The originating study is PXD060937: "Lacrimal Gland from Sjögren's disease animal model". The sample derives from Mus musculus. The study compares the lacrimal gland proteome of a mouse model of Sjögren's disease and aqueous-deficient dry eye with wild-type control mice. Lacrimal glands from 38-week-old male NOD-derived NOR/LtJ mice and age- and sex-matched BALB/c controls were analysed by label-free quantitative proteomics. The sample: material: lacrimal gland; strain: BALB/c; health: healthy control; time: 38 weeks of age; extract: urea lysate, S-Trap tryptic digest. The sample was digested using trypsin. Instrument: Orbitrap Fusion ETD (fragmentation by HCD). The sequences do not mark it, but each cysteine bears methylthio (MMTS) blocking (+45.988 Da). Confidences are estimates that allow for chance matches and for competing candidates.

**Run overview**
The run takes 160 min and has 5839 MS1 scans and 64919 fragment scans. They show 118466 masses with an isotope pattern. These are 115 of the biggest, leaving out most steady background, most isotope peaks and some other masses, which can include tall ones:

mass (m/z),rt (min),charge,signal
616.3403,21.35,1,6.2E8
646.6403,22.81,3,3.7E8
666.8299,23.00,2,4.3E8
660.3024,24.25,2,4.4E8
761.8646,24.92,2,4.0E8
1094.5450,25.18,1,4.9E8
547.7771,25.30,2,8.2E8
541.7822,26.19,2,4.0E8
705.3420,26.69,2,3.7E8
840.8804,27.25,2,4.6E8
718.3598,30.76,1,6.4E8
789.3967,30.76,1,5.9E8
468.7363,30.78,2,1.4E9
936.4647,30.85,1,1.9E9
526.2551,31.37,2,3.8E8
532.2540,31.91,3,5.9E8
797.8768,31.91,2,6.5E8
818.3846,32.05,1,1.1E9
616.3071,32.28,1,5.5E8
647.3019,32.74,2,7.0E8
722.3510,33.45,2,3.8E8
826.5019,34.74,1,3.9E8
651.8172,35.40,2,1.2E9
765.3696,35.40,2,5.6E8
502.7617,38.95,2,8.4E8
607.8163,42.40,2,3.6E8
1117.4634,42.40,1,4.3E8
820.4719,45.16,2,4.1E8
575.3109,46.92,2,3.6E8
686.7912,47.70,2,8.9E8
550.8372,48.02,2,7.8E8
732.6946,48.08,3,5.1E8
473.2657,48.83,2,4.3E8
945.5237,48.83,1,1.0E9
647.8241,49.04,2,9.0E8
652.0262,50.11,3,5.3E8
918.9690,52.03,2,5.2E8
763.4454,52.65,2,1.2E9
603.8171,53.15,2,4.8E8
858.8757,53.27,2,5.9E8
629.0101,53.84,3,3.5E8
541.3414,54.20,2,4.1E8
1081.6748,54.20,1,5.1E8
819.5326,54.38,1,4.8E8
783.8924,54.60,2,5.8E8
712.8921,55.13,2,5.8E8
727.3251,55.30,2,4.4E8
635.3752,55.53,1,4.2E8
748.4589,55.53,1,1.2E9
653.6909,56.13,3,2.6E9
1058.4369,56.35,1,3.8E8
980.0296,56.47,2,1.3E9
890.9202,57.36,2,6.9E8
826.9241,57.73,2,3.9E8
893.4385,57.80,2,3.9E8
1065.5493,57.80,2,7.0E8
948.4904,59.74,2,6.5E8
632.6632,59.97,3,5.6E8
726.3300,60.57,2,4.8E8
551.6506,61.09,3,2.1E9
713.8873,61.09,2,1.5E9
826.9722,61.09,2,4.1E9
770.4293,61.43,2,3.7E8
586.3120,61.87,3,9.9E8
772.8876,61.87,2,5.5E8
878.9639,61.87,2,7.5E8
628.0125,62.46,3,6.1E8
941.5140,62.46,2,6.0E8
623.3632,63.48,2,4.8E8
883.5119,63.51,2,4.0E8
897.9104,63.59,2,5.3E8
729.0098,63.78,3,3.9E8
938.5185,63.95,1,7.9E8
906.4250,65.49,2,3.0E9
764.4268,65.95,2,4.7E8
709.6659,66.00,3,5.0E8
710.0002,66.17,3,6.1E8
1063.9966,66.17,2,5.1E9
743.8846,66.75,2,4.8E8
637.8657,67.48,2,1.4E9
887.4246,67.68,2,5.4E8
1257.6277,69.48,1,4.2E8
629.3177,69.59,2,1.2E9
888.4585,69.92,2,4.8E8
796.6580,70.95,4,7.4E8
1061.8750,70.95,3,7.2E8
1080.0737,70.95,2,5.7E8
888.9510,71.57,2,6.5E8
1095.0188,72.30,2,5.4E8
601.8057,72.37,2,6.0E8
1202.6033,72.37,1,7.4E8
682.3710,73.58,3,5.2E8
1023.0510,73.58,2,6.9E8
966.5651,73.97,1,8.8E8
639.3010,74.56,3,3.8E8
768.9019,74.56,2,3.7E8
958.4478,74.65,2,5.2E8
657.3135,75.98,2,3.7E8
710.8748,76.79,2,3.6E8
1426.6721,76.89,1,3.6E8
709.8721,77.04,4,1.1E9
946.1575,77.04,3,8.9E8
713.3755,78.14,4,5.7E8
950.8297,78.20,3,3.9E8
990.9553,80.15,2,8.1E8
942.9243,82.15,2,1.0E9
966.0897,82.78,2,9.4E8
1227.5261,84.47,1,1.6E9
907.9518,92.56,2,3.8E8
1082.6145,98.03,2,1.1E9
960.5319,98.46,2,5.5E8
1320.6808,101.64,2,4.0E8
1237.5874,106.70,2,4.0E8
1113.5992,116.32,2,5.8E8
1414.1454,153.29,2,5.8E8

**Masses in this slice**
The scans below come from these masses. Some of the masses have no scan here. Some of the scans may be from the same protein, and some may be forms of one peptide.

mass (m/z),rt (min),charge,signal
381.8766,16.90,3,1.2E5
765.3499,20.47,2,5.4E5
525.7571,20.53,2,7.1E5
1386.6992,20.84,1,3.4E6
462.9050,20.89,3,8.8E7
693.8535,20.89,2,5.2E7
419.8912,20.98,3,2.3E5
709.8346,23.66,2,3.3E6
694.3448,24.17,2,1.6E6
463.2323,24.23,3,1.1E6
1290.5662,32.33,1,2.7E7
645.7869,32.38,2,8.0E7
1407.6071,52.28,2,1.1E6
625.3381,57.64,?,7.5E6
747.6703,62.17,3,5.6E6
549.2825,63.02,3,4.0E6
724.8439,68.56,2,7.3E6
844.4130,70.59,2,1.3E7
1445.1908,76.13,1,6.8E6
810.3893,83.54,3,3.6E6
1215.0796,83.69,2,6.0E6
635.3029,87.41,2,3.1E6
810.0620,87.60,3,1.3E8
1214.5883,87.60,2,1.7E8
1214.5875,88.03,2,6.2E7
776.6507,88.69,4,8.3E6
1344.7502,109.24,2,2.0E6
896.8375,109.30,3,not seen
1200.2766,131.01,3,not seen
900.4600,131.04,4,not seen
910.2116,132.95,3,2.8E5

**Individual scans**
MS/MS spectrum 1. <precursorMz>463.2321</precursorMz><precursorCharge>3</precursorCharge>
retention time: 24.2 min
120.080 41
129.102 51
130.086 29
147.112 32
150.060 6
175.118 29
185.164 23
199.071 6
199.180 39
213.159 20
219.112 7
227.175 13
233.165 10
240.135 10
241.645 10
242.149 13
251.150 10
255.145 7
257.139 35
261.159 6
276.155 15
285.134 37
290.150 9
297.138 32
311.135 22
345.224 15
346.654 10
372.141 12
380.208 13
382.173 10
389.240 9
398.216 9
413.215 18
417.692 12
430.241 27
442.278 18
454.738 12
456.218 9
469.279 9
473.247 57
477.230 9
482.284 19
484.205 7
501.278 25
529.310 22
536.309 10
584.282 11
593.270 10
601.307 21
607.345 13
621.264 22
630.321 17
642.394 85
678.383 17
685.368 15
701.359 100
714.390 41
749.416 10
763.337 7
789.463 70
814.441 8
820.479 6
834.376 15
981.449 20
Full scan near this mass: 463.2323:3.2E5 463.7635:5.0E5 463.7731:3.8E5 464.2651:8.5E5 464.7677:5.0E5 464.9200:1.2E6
Rank 1: EN(deam)KEHAAAFIEK
Certainty: 0.95
Labelled peaks:
129.102 y1-H2O
120.080 Imm-F
147.112 y1
130.086 y1-NH3
621.264 b5-H2O
311.135 b5-H2O++
981.449 b9-H2O
678.383 y6
276.155 y2
834.376 b8-H2O
607.345 y5
417.692 b8-H2O++
346.654 b6-H2O++
536.309 y4
749.416 y7
382.173 b7-H2O++
290.150 internal-AAF
389.240 y3
763.337 b7-H2O
484.205 b4-H2O

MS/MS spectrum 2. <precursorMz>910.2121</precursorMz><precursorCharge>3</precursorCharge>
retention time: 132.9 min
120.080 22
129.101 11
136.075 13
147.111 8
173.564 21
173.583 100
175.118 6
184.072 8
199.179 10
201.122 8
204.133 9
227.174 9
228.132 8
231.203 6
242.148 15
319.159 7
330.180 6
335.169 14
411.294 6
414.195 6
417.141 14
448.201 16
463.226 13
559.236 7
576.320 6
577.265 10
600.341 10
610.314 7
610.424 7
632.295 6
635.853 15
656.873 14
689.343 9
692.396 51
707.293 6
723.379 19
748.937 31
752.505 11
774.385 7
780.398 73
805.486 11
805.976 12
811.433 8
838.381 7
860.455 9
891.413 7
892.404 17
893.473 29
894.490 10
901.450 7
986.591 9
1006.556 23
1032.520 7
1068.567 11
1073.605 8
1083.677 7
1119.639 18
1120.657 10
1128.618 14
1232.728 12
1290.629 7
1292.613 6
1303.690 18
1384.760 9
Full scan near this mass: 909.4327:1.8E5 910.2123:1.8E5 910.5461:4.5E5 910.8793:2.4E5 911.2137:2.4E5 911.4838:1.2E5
Rank 1: VQDAFAAAKLLALALIILLGFIQMGK
Certainty: 0.99
Labelled peaks:
780.398 y7
692.396 b14++
748.937 b15++
893.473 y8
1006.556 y9
120.080 Imm-F
723.379 y6
1119.639 y10
242.148 internal-IQ
656.873 b13++
1128.618 b11
335.169 y3
463.226 y4
1232.728 y11
129.101 y1-H2O
805.486 b16++
600.341 b12++
199.179 internal-LL-CO
204.133 y2
227.174 internal-LL
228.132 b2
147.111 y1
774.385 b8
632.295 b6
576.320 y5
414.195 b4
411.294 internal-LLAL

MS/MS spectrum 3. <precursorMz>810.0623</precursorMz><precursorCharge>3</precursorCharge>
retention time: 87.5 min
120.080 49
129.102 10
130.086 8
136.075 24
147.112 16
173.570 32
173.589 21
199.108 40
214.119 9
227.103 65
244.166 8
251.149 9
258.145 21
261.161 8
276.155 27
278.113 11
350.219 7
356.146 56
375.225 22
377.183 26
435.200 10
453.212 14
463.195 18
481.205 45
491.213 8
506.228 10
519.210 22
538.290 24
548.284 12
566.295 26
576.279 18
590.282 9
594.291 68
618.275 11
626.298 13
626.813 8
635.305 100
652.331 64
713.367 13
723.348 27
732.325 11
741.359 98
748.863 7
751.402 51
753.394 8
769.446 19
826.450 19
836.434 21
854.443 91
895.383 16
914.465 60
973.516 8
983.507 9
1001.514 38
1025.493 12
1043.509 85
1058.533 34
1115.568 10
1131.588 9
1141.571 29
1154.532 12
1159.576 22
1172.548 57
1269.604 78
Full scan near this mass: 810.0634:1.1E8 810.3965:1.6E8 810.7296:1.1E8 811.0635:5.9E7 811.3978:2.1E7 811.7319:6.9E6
Rank 1: EDVHLFLFGTPEEYVNYVEK
Certainty: 0.99
Labelled peaks:
635.305 y10++
741.359 b6
854.443 b7
1043.509 y8
1269.604 y10
594.291 b5
227.103 internal-PE
652.331 y5
914.465 y7
1172.548 y9
356.146 internal-PEE
751.402 y6
120.080 Imm-F
481.205 b4
199.108 internal-TP
1001.514 b8
1058.533 b9
1141.571 b10-H2O
276.155 y2
723.348 b6-H2O
566.295 a5
377.183 internal-YVN
136.075 Imm-Y
538.290 y4
519.210 internal-PEEY
375.225 y3
1159.576 b10
836.434 b7-H2O
258.145 y2-H2O
826.450 a7
463.195 b4-H2O
576.279 b5-H2O
147.112 y1
453.212 a4
713.367 a6
626.298 y10-H2O++
1025.493 y8-H2O
1154.532 y9-H2O
732.325 internal-PEEYVN
618.275 internal-PEEYV
278.113 internal-NY
506.228 internal-EYVN
129.102 y1-H2O
983.507 b8-H2O
251.149 internal-HL
214.119 internal-VN
1131.588 a10
973.516 a8
130.086 y1-NH3
261.161 internal-LF
350.219 internal-VHL
748.863 b13-H2O++

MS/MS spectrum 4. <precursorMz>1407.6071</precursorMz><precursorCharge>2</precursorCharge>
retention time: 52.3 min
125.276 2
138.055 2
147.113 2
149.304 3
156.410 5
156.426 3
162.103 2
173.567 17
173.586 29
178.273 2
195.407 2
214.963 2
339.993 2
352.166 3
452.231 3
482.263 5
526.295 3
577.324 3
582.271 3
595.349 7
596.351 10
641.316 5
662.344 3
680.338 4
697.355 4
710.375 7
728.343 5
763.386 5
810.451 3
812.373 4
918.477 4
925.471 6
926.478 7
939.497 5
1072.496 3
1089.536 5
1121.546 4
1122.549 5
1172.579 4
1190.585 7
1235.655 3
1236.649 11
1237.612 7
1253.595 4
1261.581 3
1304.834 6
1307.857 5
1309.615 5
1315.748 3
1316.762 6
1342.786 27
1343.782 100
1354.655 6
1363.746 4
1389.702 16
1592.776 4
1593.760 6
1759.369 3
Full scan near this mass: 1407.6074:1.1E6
Rank 1: TTDEGTSNNGENPAATMTEQGEDITTK selected as M+2
Certainty: 0.55
Lower-ranked matches: something else (0.45)
Labelled peaks:
1122.549 y10 isotope
763.386 y7
1592.776 y15
1121.546 y10
577.324 y5
147.113 y1

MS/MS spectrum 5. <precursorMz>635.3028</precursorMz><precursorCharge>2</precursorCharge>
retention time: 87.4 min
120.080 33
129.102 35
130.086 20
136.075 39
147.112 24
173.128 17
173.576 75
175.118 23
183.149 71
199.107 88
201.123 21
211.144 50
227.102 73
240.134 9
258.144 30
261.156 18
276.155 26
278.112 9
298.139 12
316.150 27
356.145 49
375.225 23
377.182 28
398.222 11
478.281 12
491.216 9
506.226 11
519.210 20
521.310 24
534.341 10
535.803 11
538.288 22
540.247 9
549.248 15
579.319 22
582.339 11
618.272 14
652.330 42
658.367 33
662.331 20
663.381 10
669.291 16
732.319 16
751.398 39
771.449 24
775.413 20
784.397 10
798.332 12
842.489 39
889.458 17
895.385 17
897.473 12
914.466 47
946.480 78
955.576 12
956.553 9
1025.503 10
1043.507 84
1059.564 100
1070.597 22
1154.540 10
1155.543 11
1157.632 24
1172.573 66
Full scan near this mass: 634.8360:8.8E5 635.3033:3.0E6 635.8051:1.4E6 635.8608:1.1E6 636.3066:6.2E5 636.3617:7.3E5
Relative to scan 3, the neutral mass is about 1158.57 Da lighter. Recurring here: scan 3's y1, y2, y3, y4, y5, y6, y7 and y8.
Rank 1: PEEYVNYVEK
Certainty: 0.99
Labelled peaks:
199.107 a2
1043.507 y8
227.102 b2
356.145 b3
914.466 y7
652.330 y5
136.075 Imm-Y
751.398 y6
129.102 y1-H2O
258.144 y2-H2O
377.182 internal-YVN
276.155 y2
147.112 y1
375.225 y3
538.288 y4
130.086 y1-NH3
519.210 b4
895.385 b7
732.319 b6
618.272 b5
506.226 internal-EYVN
1155.543 y9-H2O isotope
1154.540 y9-H2O
1025.503 y8-H2O
540.247 internal-YVNY
491.216 a4

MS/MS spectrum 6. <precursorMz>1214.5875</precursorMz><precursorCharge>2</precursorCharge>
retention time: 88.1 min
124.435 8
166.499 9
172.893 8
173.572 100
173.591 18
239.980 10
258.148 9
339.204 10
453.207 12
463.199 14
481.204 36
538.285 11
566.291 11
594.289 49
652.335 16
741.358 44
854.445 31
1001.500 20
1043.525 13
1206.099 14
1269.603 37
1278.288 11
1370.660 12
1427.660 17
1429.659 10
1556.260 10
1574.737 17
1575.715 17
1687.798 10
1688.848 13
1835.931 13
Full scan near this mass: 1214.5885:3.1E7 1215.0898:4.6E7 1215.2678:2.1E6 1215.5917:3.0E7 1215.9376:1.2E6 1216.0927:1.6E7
The same neutral mass as scan 3, at another charge. Recurring here: scan 3's b5, b6, b7, b8, y4, y5, y8 and y10.
Rank 1: EDVHLFLFGTPEEYVNYVEK
Certainty: 0.99
Labelled peaks:
594.289 b5
741.358 b6
1269.603 y10
481.204 b4
854.445 b7
1001.500 b8
1427.660 y12
1574.737 y13
652.335 y5
1206.099 precursor-NH3++
463.199 b4-H2O
1043.525 y8
1370.660 y11
453.207 a4
566.291 a5
538.285 y4
1687.798 y14
258.148 y2-H2O

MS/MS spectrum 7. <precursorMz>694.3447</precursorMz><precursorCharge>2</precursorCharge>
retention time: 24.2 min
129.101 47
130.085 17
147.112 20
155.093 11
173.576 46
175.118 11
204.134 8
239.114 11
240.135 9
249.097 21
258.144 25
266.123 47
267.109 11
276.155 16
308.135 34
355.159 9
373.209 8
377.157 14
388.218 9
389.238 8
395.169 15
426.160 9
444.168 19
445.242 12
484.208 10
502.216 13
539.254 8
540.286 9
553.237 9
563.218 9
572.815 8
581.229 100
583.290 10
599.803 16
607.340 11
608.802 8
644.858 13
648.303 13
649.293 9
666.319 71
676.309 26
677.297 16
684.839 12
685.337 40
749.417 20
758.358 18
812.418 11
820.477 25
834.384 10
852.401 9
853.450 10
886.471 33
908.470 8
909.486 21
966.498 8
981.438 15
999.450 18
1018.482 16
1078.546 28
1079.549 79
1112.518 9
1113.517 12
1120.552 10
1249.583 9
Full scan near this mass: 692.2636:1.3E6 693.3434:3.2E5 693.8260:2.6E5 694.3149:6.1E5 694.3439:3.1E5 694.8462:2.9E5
Same neutral mass as scan 1, in a different charge state and at about the same time. Shared peaks include scan 1's y1, y2, y3, y5 and y7.
Rank 1: EN(deam)KEHAAAFIEK
Certainty: 0.98
Labelled peaks:
129.101 y1-H2O
685.337 precursor-H2O++
886.471 y8
258.144 y2-H2O
147.112 y1
749.417 y7
999.450 b9
130.085 y1-NH3
276.155 y2
981.438 b9-H2O
502.216 b4
1113.517 b10 isotope
607.340 y5
484.208 b4-H2O
834.384 b8-H2O
1112.518 b10
355.159 b3-H2O
389.238 y3

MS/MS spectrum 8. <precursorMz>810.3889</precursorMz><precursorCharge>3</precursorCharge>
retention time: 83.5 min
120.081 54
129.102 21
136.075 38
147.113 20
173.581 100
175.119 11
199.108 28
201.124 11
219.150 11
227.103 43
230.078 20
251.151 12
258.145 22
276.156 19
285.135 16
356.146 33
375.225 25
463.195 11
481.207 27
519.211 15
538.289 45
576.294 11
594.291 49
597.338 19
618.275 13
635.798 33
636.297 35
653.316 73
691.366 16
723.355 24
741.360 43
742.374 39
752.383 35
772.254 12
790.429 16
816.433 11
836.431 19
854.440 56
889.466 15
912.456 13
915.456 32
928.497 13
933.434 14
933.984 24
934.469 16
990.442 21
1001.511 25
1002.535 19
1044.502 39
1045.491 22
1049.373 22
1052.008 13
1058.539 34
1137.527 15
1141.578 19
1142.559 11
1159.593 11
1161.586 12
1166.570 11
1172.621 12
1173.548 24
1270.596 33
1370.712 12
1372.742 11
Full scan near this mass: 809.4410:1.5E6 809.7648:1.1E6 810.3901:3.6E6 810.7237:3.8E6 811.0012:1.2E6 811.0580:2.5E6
Against scan 3, the neutral mass is about 0.98 Da heavier. Shared peaks include scan 3's b7, b8, b9, b10, y1, y2, y3 and y4. Moved by the same mass: that scan's y5 to 653.316, y6 to 752.383, y7 to 915.456, y8 to 1044.502, y9 to 1173.548.
Rank 1: EDVHLFLFGTPEEYVN(deam)YVEK
Certainty: 0.99
Labelled peaks:
653.316 y5
854.440 b7
120.081 Imm-F
594.291 b5
538.289 y4
741.360 b6
227.103 internal-PE
1044.502 y8
136.075 Imm-Y
752.383 y6
636.297 y5-NH3
1058.539 b9
635.798 y10++
1270.596 y10
356.146 internal-PEE
915.456 y7
199.108 internal-TP
481.207 b4
375.225 y3
1001.511 b8
1173.548 y9
723.355 b6-H2O
258.145 y2-H2O
129.102 y1-H2O
147.113 y1
836.431 b7-H2O
276.156 y2
1141.578 b10-H2O
519.211 internal-PEEY
618.275 internal-PEEYV
251.151 internal-HL
1159.593 b10
463.195 b4-H2O

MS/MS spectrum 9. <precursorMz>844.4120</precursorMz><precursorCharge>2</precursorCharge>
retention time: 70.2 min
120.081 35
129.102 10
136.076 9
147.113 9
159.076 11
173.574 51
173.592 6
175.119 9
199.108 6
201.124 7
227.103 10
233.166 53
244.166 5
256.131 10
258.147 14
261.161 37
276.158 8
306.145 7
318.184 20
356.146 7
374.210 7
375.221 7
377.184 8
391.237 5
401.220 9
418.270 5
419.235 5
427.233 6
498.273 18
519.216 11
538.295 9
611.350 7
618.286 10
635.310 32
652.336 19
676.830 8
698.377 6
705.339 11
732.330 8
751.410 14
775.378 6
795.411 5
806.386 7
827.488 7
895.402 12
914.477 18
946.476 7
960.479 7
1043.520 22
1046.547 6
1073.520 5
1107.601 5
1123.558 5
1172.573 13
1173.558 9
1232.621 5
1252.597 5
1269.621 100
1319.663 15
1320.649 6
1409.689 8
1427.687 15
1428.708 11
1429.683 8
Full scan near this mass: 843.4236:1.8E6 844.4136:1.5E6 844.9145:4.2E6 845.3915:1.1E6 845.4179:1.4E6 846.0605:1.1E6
Relative to scan 5, the neutral mass is about 418.22 Da heavier. Recurring here: scan 5's y1, y2, y3, y4, y5, y6, y7 and y8.
Rank 1: LFGTPEEYVNYVEK
Certainty: 0.99
Labelled peaks:
1269.621 y10
233.166 a2
261.161 b2
120.081 Imm-F
635.310 y10++
1043.520 y8
318.184 b3
652.336 y5
914.477 y7
498.273 b5-H2O
1427.687 y12
751.410 y6
258.147 y2-H2O
1172.573 y9
519.216 internal-PEEY
159.076 internal-GT
705.339 y12-H2O++
618.286 internal-PEEYV
256.131 internal-GTP
129.102 y1-H2O
227.103 internal-PE
538.295 y4
136.076 Imm-Y
401.220 b4-H2O
147.113 y1
676.830 y11-H2O++
1409.689 y12-H2O
377.184 internal-YVN
732.330 internal-PEEYVN
276.158 y2
356.146 internal-PEE
375.221 y3
199.108 internal-TP
419.235 b4
1252.597 y10-NH3
391.237 a4

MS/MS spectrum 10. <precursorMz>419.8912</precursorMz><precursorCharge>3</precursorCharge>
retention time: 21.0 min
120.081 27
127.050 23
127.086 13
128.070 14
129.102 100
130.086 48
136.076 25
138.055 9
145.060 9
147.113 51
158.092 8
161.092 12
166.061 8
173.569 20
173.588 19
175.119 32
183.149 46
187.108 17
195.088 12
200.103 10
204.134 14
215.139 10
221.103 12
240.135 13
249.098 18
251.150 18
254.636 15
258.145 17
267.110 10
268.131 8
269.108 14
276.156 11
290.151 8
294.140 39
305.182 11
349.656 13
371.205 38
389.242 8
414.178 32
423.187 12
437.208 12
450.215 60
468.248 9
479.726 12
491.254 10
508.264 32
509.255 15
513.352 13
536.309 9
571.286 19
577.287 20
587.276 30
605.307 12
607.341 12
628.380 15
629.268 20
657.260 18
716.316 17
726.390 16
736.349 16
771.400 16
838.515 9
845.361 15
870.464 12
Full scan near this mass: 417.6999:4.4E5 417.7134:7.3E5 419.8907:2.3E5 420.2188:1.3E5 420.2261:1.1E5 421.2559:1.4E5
Relative to scan 1, the neutral mass is about 130.02 Da lighter. Recurring here: scan 1's y1, y2, y3, y4 and y5.
Rank 1: NKEHAAAFIEK
Certainty: 0.99
Labelled peaks:
129.102 y1-H2O
147.113 y1
130.086 y1-NH3
508.264 y9++
120.081 Imm-F
258.145 y2-H2O
607.341 y5
276.156 y2
536.309 y4
389.242 y3

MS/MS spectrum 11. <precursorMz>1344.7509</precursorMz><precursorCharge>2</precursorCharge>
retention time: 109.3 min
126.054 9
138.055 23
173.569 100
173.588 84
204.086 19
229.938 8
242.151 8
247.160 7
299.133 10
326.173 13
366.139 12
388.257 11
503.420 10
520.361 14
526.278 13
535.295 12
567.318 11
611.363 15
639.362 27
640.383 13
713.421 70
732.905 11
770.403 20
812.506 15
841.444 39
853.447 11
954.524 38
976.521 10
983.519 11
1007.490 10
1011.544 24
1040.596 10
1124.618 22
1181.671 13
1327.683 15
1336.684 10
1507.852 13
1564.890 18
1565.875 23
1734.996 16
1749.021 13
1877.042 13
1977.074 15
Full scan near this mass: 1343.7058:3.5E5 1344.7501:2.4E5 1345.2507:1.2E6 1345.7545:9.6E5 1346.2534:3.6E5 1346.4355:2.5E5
Rank 1: FGLAHLMALGLGPWLAVEVPDLIQK
Certainty: 0.99
Labelled peaks:
713.421 y6
841.444 b8
954.524 b9
639.362 b6
1011.544 b10
1124.618 b11
770.403 b7
1564.890 y14
1734.996 y16
1507.852 y13
526.278 b5
1877.042 b18
326.173 internal-EVP
1181.671 b12
732.905 b14++
388.257 y3
567.318 internal-PDLIQ
1040.596 y9
242.151 internal-IQ

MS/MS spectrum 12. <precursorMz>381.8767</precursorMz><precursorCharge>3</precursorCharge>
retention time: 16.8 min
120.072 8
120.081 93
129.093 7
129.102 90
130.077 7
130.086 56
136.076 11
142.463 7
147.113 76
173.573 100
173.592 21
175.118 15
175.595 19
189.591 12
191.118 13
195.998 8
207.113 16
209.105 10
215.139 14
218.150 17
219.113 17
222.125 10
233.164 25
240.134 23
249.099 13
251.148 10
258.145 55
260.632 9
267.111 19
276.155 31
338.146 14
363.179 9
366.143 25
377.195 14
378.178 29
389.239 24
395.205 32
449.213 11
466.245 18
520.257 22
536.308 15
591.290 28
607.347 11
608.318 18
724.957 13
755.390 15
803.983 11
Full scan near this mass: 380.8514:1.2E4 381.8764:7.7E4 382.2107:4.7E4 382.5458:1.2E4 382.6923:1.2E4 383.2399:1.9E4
Against scan 10, the neutral mass is about 114.04 Da lighter. Shared peaks include scan 10's y1, y2, y3, y4 and y5.
Rank 1: KEHAAAFIEK
Certainty: 0.99
Labelled peaks:
120.081 Imm-F
129.102 y1-H2O
147.113 y1
130.086 y1-NH3
258.145 b2
395.205 b3
276.155 y2
378.178 b3-NH3
591.290 b6-NH3
389.239 y3
240.134 b2-H2O
520.257 b5-NH3
267.111 internal-EH
608.318 b6
466.245 b4
219.113 internal-AF
755.390 b7
536.308 y4
377.195 b3-H2O
338.146 internal-EHA
191.118 internal-AF-CO
249.099 internal-EH-H2O
189.591 b3-NH3++
449.213 b4-NH3
607.347 y5
209.105 internal-HA
260.632 b5-NH3++

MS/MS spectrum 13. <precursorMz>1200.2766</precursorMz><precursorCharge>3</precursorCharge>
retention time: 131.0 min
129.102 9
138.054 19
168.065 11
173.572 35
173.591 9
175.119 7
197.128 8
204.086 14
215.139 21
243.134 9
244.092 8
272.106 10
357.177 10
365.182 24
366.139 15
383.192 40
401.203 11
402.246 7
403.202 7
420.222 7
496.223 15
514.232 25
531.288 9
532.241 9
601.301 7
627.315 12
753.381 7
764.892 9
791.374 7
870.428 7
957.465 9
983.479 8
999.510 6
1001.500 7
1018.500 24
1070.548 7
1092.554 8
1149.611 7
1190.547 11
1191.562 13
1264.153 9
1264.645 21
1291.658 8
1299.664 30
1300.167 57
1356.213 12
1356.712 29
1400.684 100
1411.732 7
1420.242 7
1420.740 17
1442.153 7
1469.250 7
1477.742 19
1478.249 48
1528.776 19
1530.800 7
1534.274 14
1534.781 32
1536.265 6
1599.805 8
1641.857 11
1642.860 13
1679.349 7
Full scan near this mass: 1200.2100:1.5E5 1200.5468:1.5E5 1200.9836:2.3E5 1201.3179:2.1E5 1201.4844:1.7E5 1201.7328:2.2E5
Rank 1: EIGTMIDQIAETLWEQVLKPLGDNLMEENIR
Certainty: 0.99
Labelled peaks:
1400.684 y12
1300.167 y22++ isotope
1478.249 y25++ isotope
383.192 b4-H2O
1534.781 b27++
1299.664 y22++
1356.712 y23++ isotope
514.232 b5-H2O
1018.500 y8
215.139 a2
1264.645 y21++ isotope
1528.776 y13
1477.742 y25++
1420.740 y24++ isotope
1534.274 y26++
1642.860 y14 isotope
627.315 b6-H2O
1356.213 y23++
1641.857 y14
401.203 b4
1190.547 y10
357.177 internal-IDQ
532.241 b5
1264.153 y21++
243.134 b2
764.892 y13++
531.288 y4
1092.554 y18++
983.479 b9-H2O
1599.805 y27++
244.092 internal-DQ
1001.500 b9
175.119 y1
1420.242 y24++
791.374 y6
402.246 y3
1469.250 y25-NH3++
403.202 internal-IGTM
1411.732 y24-NH3++
999.510 y17++

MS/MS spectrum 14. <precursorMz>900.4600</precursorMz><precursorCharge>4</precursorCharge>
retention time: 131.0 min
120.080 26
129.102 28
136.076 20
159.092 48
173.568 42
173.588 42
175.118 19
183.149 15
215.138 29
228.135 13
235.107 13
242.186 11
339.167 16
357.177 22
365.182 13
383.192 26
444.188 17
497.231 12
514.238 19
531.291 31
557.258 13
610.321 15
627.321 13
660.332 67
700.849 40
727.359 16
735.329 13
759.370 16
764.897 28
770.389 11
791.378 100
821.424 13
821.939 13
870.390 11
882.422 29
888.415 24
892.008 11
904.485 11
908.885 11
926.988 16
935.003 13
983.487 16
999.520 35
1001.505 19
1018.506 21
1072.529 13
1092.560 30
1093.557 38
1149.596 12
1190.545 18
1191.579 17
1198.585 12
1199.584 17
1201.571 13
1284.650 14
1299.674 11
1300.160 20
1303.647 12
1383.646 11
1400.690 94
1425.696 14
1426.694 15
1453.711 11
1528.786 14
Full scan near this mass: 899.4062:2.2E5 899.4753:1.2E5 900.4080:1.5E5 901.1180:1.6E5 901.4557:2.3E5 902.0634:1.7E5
Same neutral mass as scan 13, at another charge and at about the same time. The peaks in common include that scan's y8, y10, y12, y13, y13++, y17++, y18++ and y22++.
Rank 1: EIGTMIDQIAETLWEQVLKPLGDNLMEENIR
Certainty: 0.99
Labelled peaks:
791.378 y6
1400.690 y12
660.332 y5
159.092 Imm-W
700.849 y12++
999.520 y17++
531.291 y4
1092.560 y18++
215.138 a2
764.897 y13++
383.192 b4-H2O
888.415 b8
357.177 internal-IDQ
1018.506 y8
1001.505 b9
175.118 y1
514.238 b5-H2O
1190.545 y10
444.188 internal-WEQ
983.487 b9-H2O
610.321 internal-PLGDNL
1528.786 y13
935.003 y16++
228.135 internal-QV
821.424 y14++
627.321 b6-H2O
1201.571 b11
1072.529 b10
1303.647 y11
1383.646 y12-NH3
242.186 internal-LK
1299.674 y22++
870.390 b8-H2O
904.485 y23+++

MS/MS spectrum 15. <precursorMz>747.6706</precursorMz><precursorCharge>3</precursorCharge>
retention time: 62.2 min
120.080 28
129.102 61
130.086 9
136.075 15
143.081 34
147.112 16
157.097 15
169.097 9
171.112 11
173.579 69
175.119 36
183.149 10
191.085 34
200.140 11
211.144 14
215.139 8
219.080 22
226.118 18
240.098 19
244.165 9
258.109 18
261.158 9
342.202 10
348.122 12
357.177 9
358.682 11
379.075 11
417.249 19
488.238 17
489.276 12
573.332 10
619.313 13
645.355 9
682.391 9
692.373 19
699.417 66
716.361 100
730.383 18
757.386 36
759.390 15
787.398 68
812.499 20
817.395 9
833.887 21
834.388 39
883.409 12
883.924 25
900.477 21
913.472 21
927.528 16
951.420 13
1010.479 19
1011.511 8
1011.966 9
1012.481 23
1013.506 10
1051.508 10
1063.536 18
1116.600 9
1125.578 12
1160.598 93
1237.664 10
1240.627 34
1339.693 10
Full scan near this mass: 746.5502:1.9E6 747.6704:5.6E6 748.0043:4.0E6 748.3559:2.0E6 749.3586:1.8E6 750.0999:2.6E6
Rank 1: SMEQVCGGDKPYIAPSDLER
Certainty: 0.99
Labelled peaks:
716.361 y6
1160.598 y10
787.398 y7
834.388 y15++ isotope
175.119 y1
191.085 a2
219.080 b2
900.477 y8
833.887 y15++
417.249 y3
1063.536 y9
759.390 y14++
136.075 Imm-Y
619.313 y5
883.409 y16++
348.122 b3
379.075 internal-CGGD
358.682 y6++
1011.966 y18++
357.177 internal-EQV

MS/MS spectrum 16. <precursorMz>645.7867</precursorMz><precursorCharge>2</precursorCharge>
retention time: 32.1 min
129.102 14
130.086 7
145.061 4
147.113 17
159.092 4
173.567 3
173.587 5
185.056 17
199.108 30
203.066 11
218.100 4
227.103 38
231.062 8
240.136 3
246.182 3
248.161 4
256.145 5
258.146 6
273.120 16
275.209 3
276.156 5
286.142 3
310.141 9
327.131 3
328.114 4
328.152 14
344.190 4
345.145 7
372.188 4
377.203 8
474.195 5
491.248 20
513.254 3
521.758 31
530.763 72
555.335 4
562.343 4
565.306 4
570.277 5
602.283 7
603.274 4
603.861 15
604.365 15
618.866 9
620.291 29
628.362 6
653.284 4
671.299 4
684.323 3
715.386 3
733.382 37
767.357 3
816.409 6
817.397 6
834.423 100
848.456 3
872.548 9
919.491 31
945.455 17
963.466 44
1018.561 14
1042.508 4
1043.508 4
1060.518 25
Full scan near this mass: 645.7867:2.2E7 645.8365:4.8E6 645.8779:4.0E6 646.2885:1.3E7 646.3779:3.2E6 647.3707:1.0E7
Rank 1: DDPETLENTEK
Certainty: 0.99
Labelled peaks:
834.423 y7
530.763 y9++
963.466 y8
227.103 internal-PE
733.382 y6
521.758 y9-H2O++
199.108 internal-PE-CO
620.291 y5
1060.518 y9
491.248 y4
945.455 y8-H2O
147.113 y1
129.102 y1-H2O
328.152 internal-PET
203.066 a2
310.141 internal-PET-H2O
377.203 y3
231.062 b2
602.283 y5-H2O
130.086 y1-NH3
816.409 y7-H2O
817.397 y7-NH3
258.146 y2-H2O
276.156 y2
570.277 internal-PETLE
653.284 b6-H2O
1043.508 y9-H2O isotope
328.114 b3
1042.508 y9-H2O
684.323 internal-PETLEN

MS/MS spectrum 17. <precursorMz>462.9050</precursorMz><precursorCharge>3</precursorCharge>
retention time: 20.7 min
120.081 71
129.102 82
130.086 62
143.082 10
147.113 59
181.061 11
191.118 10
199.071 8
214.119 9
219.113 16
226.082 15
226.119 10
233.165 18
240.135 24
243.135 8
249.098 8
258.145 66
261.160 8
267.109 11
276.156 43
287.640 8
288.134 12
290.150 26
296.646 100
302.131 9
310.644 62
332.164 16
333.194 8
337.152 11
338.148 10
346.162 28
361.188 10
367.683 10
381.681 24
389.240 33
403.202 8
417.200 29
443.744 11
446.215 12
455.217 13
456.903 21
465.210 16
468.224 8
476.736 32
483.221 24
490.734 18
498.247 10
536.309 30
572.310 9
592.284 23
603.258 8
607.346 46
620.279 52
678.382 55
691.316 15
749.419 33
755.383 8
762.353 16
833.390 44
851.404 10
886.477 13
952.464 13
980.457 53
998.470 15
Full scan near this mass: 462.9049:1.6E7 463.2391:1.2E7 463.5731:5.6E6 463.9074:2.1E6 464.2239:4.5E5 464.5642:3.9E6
Relative to scan 1, this peptide measures about 0.98 Da lighter. The peaks in common include scan 1's y1, y2, y3, y4, y5, y6 and y7.
Rank 1: ENKEHAAAFIEK
Certainty: 0.99
Labelled peaks:
129.102 y1-H2O
120.081 Imm-F
258.145 y2-H2O
310.644 b5-H2O++
130.086 y1-NH3
147.113 y1
678.382 y6
980.457 b9-H2O
620.279 b5-H2O
607.346 y5
833.390 b8-H2O
276.156 y2
749.419 y7
389.240 y3
536.309 y4
417.200 b8-H2O++
346.162 b6-H2O++
290.150 internal-AAF
483.221 b4-H2O
381.681 b7-H2O++
456.903 precursor-H2O+++
233.165 internal-FI-CO
490.734 b9-H2O++
219.113 internal-AF
762.353 b7-H2O
226.082 b2-H2O
998.470 b9
691.316 b6-H2O
886.477 y8
443.744 y8++
267.109 internal-EH
191.118 internal-AF-CO
361.188 internal-AAAF
143.082 internal-AA
851.404 b8
338.148 internal-EHA
214.119 internal-AAA
572.310 y10++
261.160 internal-FI
249.098 internal-EH-H2O
243.135 internal-IE

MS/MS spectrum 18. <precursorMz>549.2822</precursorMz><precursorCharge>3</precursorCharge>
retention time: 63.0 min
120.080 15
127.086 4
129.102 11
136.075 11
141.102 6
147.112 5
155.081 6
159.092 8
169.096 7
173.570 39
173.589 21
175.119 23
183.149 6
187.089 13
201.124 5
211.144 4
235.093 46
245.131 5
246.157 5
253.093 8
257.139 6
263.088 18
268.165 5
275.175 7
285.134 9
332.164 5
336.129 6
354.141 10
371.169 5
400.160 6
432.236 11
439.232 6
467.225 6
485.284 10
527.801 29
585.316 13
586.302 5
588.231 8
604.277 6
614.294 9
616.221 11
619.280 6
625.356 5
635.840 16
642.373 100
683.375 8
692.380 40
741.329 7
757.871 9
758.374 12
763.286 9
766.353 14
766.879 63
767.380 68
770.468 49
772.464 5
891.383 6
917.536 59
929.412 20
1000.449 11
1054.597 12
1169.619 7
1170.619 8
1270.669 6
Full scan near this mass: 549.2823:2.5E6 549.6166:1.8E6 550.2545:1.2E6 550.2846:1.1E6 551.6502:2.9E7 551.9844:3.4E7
Rank 1: ICLTDHFKPLWAR
Certainty: 0.99
Labelled peaks:
642.373 y5
767.380 y12++ isotope
766.879 y12++
917.536 y7
770.468 y6
235.093 a2
692.380 y11++
527.801 y8++
175.119 y1
263.088 b2
635.840 y10++
120.080 Imm-F
585.316 y9++
1054.597 y8
758.374 y12-H2O++ isotope
432.236 y3
354.141 internal-TDH
285.134 internal-HF
757.871 y12-H2O++
253.093 internal-DH
683.375 y11-H2O++
159.092 Imm-W
1170.619 y9 isotope
1169.619 y9
467.225 internal-LTDH
1270.669 y10
257.139 internal-HF-CO
400.160 internal-DHF
336.129 internal-TDH-H2O
183.149 internal-PL-CO
246.157 y2
211.144 internal-PL

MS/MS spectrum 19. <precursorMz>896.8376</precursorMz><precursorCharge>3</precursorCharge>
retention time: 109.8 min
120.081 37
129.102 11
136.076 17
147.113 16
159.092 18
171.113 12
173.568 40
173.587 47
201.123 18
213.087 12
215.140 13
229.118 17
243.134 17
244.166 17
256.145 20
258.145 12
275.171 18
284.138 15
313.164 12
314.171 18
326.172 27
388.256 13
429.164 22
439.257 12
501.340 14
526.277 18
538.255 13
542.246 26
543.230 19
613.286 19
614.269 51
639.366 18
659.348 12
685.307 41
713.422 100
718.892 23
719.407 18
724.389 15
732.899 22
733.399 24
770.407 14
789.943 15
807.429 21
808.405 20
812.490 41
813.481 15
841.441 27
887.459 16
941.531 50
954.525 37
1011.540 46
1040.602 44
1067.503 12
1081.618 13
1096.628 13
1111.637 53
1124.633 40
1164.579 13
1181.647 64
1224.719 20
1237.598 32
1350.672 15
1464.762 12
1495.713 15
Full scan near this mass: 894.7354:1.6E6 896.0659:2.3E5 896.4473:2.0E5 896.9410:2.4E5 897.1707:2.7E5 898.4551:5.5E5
The same neutral mass as scan 11, in a different charge state and at about the same time. The peaks in common include scan 11's b9, b10, b11, b12, b14++, y3, y6 and y9.
Rank 1: FGLAHLMALGLGPWLAVEVPDLIQK
Certainty: 0.99
Labelled peaks:
713.422 y6
1181.647 b12
1111.637 y10
941.531 y8
1011.540 b10
1040.602 y9
812.490 y7
1124.633 b11
120.081 Imm-F
954.525 b9
326.172 internal-EVP
841.441 b8
733.399 b14++ isotope
732.899 b14++
1224.719 y11
256.145 internal-PW-CO
275.171 y2
639.366 b6
201.123 internal-VE-CO
526.277 b5
159.092 Imm-W
229.118 internal-VE
147.113 y1
284.138 internal-PW
501.340 y4
770.407 b7
1096.628 a11
388.256 y3
171.113 internal-GL
213.087 internal-PD
439.257 internal-PDLI
258.145 y2-NH3
129.102 y1-H2O

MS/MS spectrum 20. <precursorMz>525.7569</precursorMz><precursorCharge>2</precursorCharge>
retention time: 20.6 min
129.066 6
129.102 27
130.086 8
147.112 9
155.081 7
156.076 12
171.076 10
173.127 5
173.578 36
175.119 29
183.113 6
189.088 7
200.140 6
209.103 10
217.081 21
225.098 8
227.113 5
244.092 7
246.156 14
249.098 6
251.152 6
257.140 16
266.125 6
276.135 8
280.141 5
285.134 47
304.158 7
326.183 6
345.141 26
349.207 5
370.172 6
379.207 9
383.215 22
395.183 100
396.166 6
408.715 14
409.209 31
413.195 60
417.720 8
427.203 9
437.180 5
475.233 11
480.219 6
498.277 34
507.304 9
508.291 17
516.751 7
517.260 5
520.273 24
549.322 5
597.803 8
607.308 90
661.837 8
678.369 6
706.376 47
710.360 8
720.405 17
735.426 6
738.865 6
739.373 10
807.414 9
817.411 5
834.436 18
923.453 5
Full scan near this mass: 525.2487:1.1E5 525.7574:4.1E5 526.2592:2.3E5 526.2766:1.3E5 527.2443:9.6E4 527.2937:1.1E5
Rank 1: TDQVSHHAR
Certainty: 0.99
Labelled peaks:
607.308 y5
706.376 y6
409.209 y7-NH3++
175.119 y1
345.141 b3
520.273 y4
383.215 y3
217.081 b2
834.436 y7
246.156 y2
408.715 y7-H2O++
475.233 y8++
417.720 y7++
189.088 a2
516.751 precursor-H2O++
304.158 y5++
817.411 y7-NH3

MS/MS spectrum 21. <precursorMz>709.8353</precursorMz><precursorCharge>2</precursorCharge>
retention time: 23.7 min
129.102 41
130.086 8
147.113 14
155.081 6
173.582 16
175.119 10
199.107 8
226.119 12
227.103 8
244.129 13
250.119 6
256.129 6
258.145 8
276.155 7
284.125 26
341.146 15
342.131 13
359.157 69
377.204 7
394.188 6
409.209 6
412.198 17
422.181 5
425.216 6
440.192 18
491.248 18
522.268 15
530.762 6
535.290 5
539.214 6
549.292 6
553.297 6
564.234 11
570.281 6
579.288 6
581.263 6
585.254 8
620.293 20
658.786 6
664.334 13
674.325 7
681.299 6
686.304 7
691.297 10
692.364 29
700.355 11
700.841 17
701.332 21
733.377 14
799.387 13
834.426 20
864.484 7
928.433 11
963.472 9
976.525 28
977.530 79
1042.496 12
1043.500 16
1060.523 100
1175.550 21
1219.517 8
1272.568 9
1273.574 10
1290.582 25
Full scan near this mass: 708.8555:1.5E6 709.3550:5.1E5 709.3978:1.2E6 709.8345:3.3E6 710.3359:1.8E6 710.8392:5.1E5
Against scan 16, this peptide measures about 128.10 Da heavier. The peaks in common include scan 16's y3, y4, y5, y6, y7, y8, y9 and y9++. Moved by the same mass: that scan's b2 to 359.157 (b3 here).
Rank 1: KDDPETLENTEK
Certainty: 0.99
Labelled peaks:
1060.523 y9
359.157 b3
129.102 y1-H2O
1290.582 y11
701.332 precursor-NH3++
1175.550 y10
620.293 y5
834.426 y7
491.248 y4
700.841 precursor-H2O++
1043.500 y9-NH3
341.146 b3-H2O
733.377 y6
147.113 y1
799.387 b7
342.131 b3-NH3
244.129 b2
226.119 b2-H2O
928.433 b8
1273.574 b11 isotope
963.472 y8
1272.568 b11
130.086 y1-NH3
227.103 b2-NH3
585.254 b5
258.145 y2-H2O
276.155 y2
686.304 b6
377.204 y3
570.281 internal-PETLE
530.762 y9++

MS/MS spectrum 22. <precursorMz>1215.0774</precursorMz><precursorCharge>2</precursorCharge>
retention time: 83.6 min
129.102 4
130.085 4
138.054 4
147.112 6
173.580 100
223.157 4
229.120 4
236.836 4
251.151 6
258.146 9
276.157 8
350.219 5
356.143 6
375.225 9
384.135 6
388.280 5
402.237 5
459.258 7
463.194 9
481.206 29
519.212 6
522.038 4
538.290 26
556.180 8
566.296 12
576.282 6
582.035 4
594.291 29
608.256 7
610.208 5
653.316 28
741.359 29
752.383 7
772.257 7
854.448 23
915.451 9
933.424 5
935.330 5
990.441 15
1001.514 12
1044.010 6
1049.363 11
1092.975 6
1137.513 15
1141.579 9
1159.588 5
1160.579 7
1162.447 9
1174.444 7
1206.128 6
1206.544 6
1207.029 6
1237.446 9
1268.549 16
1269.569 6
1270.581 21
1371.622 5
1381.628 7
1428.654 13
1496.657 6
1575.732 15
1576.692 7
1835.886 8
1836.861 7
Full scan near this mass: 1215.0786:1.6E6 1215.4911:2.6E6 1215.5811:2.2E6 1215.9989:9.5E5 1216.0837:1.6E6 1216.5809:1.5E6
The same neutral mass as scan 8, at another charge and at about the same time. Recurring here: scan 8's y1, y2, y3, y4, y5, y6, y7 and y10.
Rank 1: EDVHLFLFGTPEEYVN(deam)YVEK
Certainty: 0.99
Labelled peaks:
594.291 b5
481.206 b4
741.359 b6
653.316 y5
538.290 y4
854.448 b7
1270.581 y10
1575.732 y13
1428.654 y12
1001.514 b8
566.296 a5
375.225 y3
1141.579 b10-H2O
258.146 y2-H2O
463.194 b4-H2O
915.451 y7
276.157 y2
1835.886 y15
752.383 y6
147.112 y1
519.212 internal-PEEY
576.282 b5-H2O
251.151 internal-HL
350.219 internal-VHL
1159.588 b10
1371.622 y11
130.085 y1-NH3
129.102 y1-H2O
223.157 internal-HL-CO
229.120 internal-VE

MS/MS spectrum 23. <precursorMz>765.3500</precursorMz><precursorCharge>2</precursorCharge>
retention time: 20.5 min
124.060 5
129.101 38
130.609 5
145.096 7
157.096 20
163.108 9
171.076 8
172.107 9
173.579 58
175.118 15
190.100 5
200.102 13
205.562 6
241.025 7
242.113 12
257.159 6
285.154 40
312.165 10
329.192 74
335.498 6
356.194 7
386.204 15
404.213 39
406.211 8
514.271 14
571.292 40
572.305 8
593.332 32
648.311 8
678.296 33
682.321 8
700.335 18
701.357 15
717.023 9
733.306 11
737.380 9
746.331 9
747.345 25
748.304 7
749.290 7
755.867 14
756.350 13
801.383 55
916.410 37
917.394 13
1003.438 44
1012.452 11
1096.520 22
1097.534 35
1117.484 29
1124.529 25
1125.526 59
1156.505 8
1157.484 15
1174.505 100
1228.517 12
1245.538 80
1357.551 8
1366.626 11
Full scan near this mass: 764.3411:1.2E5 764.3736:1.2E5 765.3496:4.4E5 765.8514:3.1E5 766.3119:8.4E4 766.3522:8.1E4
Rank 1: GVQAGNSDTEGGQPGR
Certainty: 0.99
Labelled peaks:
1174.505 y12
1245.538 y13
329.192 y3
801.383 y8
1003.438 y10
571.292 y6
285.154 b3
129.101 a2
916.410 y9
678.296 y14-H2O++
1117.484 y11
157.096 b2
700.335 y7
1157.484 y12-NH3
175.118 y1
514.271 y5
756.350 precursor-H2O++
200.102 internal-QA
1228.517 y13-NH3
312.165 y3-NH3
172.107 internal-QA-CO
682.321 y7-H2O
356.194 b4
257.159 a3

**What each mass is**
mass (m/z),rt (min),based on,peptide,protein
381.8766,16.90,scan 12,KEHAAAFIEK,Scgb1b2
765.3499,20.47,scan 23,GVQAGNSDTEGGQPGR,Acin1
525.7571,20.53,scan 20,TDQVSHHAR,Atl2
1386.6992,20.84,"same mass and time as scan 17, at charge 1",ENKEHAAAFIEK,Scgb1b2
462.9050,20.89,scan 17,ENKEHAAAFIEK,Scgb1b2
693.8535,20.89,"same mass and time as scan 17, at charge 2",ENKEHAAAFIEK,Scgb1b2
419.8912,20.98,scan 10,NKEHAAAFIEK,Scgb1b2
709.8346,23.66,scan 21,KDDPETLENTEK,Scgb1b2
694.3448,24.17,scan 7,EN(deam)KEHAAAFIEK,Scgb1b2
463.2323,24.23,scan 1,EN(deam)KEHAAAFIEK,Scgb1b2
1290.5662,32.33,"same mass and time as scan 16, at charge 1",DDPETLENTEK,Scgb1b2
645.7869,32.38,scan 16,DDPETLENTEK,Scgb1b2
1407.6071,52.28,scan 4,TTDEGTSNNGENPAATMTEQGEDITTK selected as M+2 (uncertain),"Fkbp5, if the peptide is right"
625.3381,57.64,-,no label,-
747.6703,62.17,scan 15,SMEQVCGGDKPYIAPSDLER,Atl2
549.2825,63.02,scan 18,ICLTDHFKPLWAR,Ufc1
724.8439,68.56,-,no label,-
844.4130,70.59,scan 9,LFGTPEEYVNYVEK,Scgb1b2
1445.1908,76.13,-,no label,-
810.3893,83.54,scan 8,EDVHLFLFGTPEEYVN(deam)YVEK,Scgb1b2
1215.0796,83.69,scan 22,EDVHLFLFGTPEEYVN(deam)YVEK,Scgb1b2
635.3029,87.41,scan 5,PEEYVNYVEK,Scgb1b2
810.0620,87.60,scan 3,EDVHLFLFGTPEEYVNYVEK,Scgb1b2
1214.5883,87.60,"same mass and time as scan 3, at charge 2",EDVHLFLFGTPEEYVNYVEK,Scgb1b2
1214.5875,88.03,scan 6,EDVHLFLFGTPEEYVNYVEK,Scgb1b2
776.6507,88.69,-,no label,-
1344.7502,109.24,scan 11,FGLAHLMALGLGPWLAVEVPDLIQK,Ufc1
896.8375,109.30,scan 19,FGLAHLMALGLGPWLAVEVPDLIQK,Ufc1
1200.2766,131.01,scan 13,EIGTMIDQIAETLWEQVLKPLGDNLMEENIR,Atl2
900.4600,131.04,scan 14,EIGTMIDQIAETLWEQVLKPLGDNLMEENIR,Atl2
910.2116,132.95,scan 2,VQDAFAAAKLLALALIILLGFIQMGK,Slc7a5

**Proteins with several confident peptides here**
- Scans 1, 3, 5, 6, 7, 8, 9, 10, 12, 16, 17, 21 and 22: 8 peptides of ABPA2 (Scgb1b2, O35176). These scans cover residues 31-50, 52-63 and 75-86 of its 93 residues.
- Scans 11, 18 and 19: 2 peptides of Ubiquitin-fold modifier-conjugating enzyme 1 (Ufc1, Q9CR09). These scans cover residues 115-127 and 132-156 of its 167 residues.
- Scans 13, 14, 15 and 20: 3 peptides of Atlastin-2 (Atl2, Q6PA06). These scans cover residues 397-416, 529-559 and 571-579 of its 583 residues.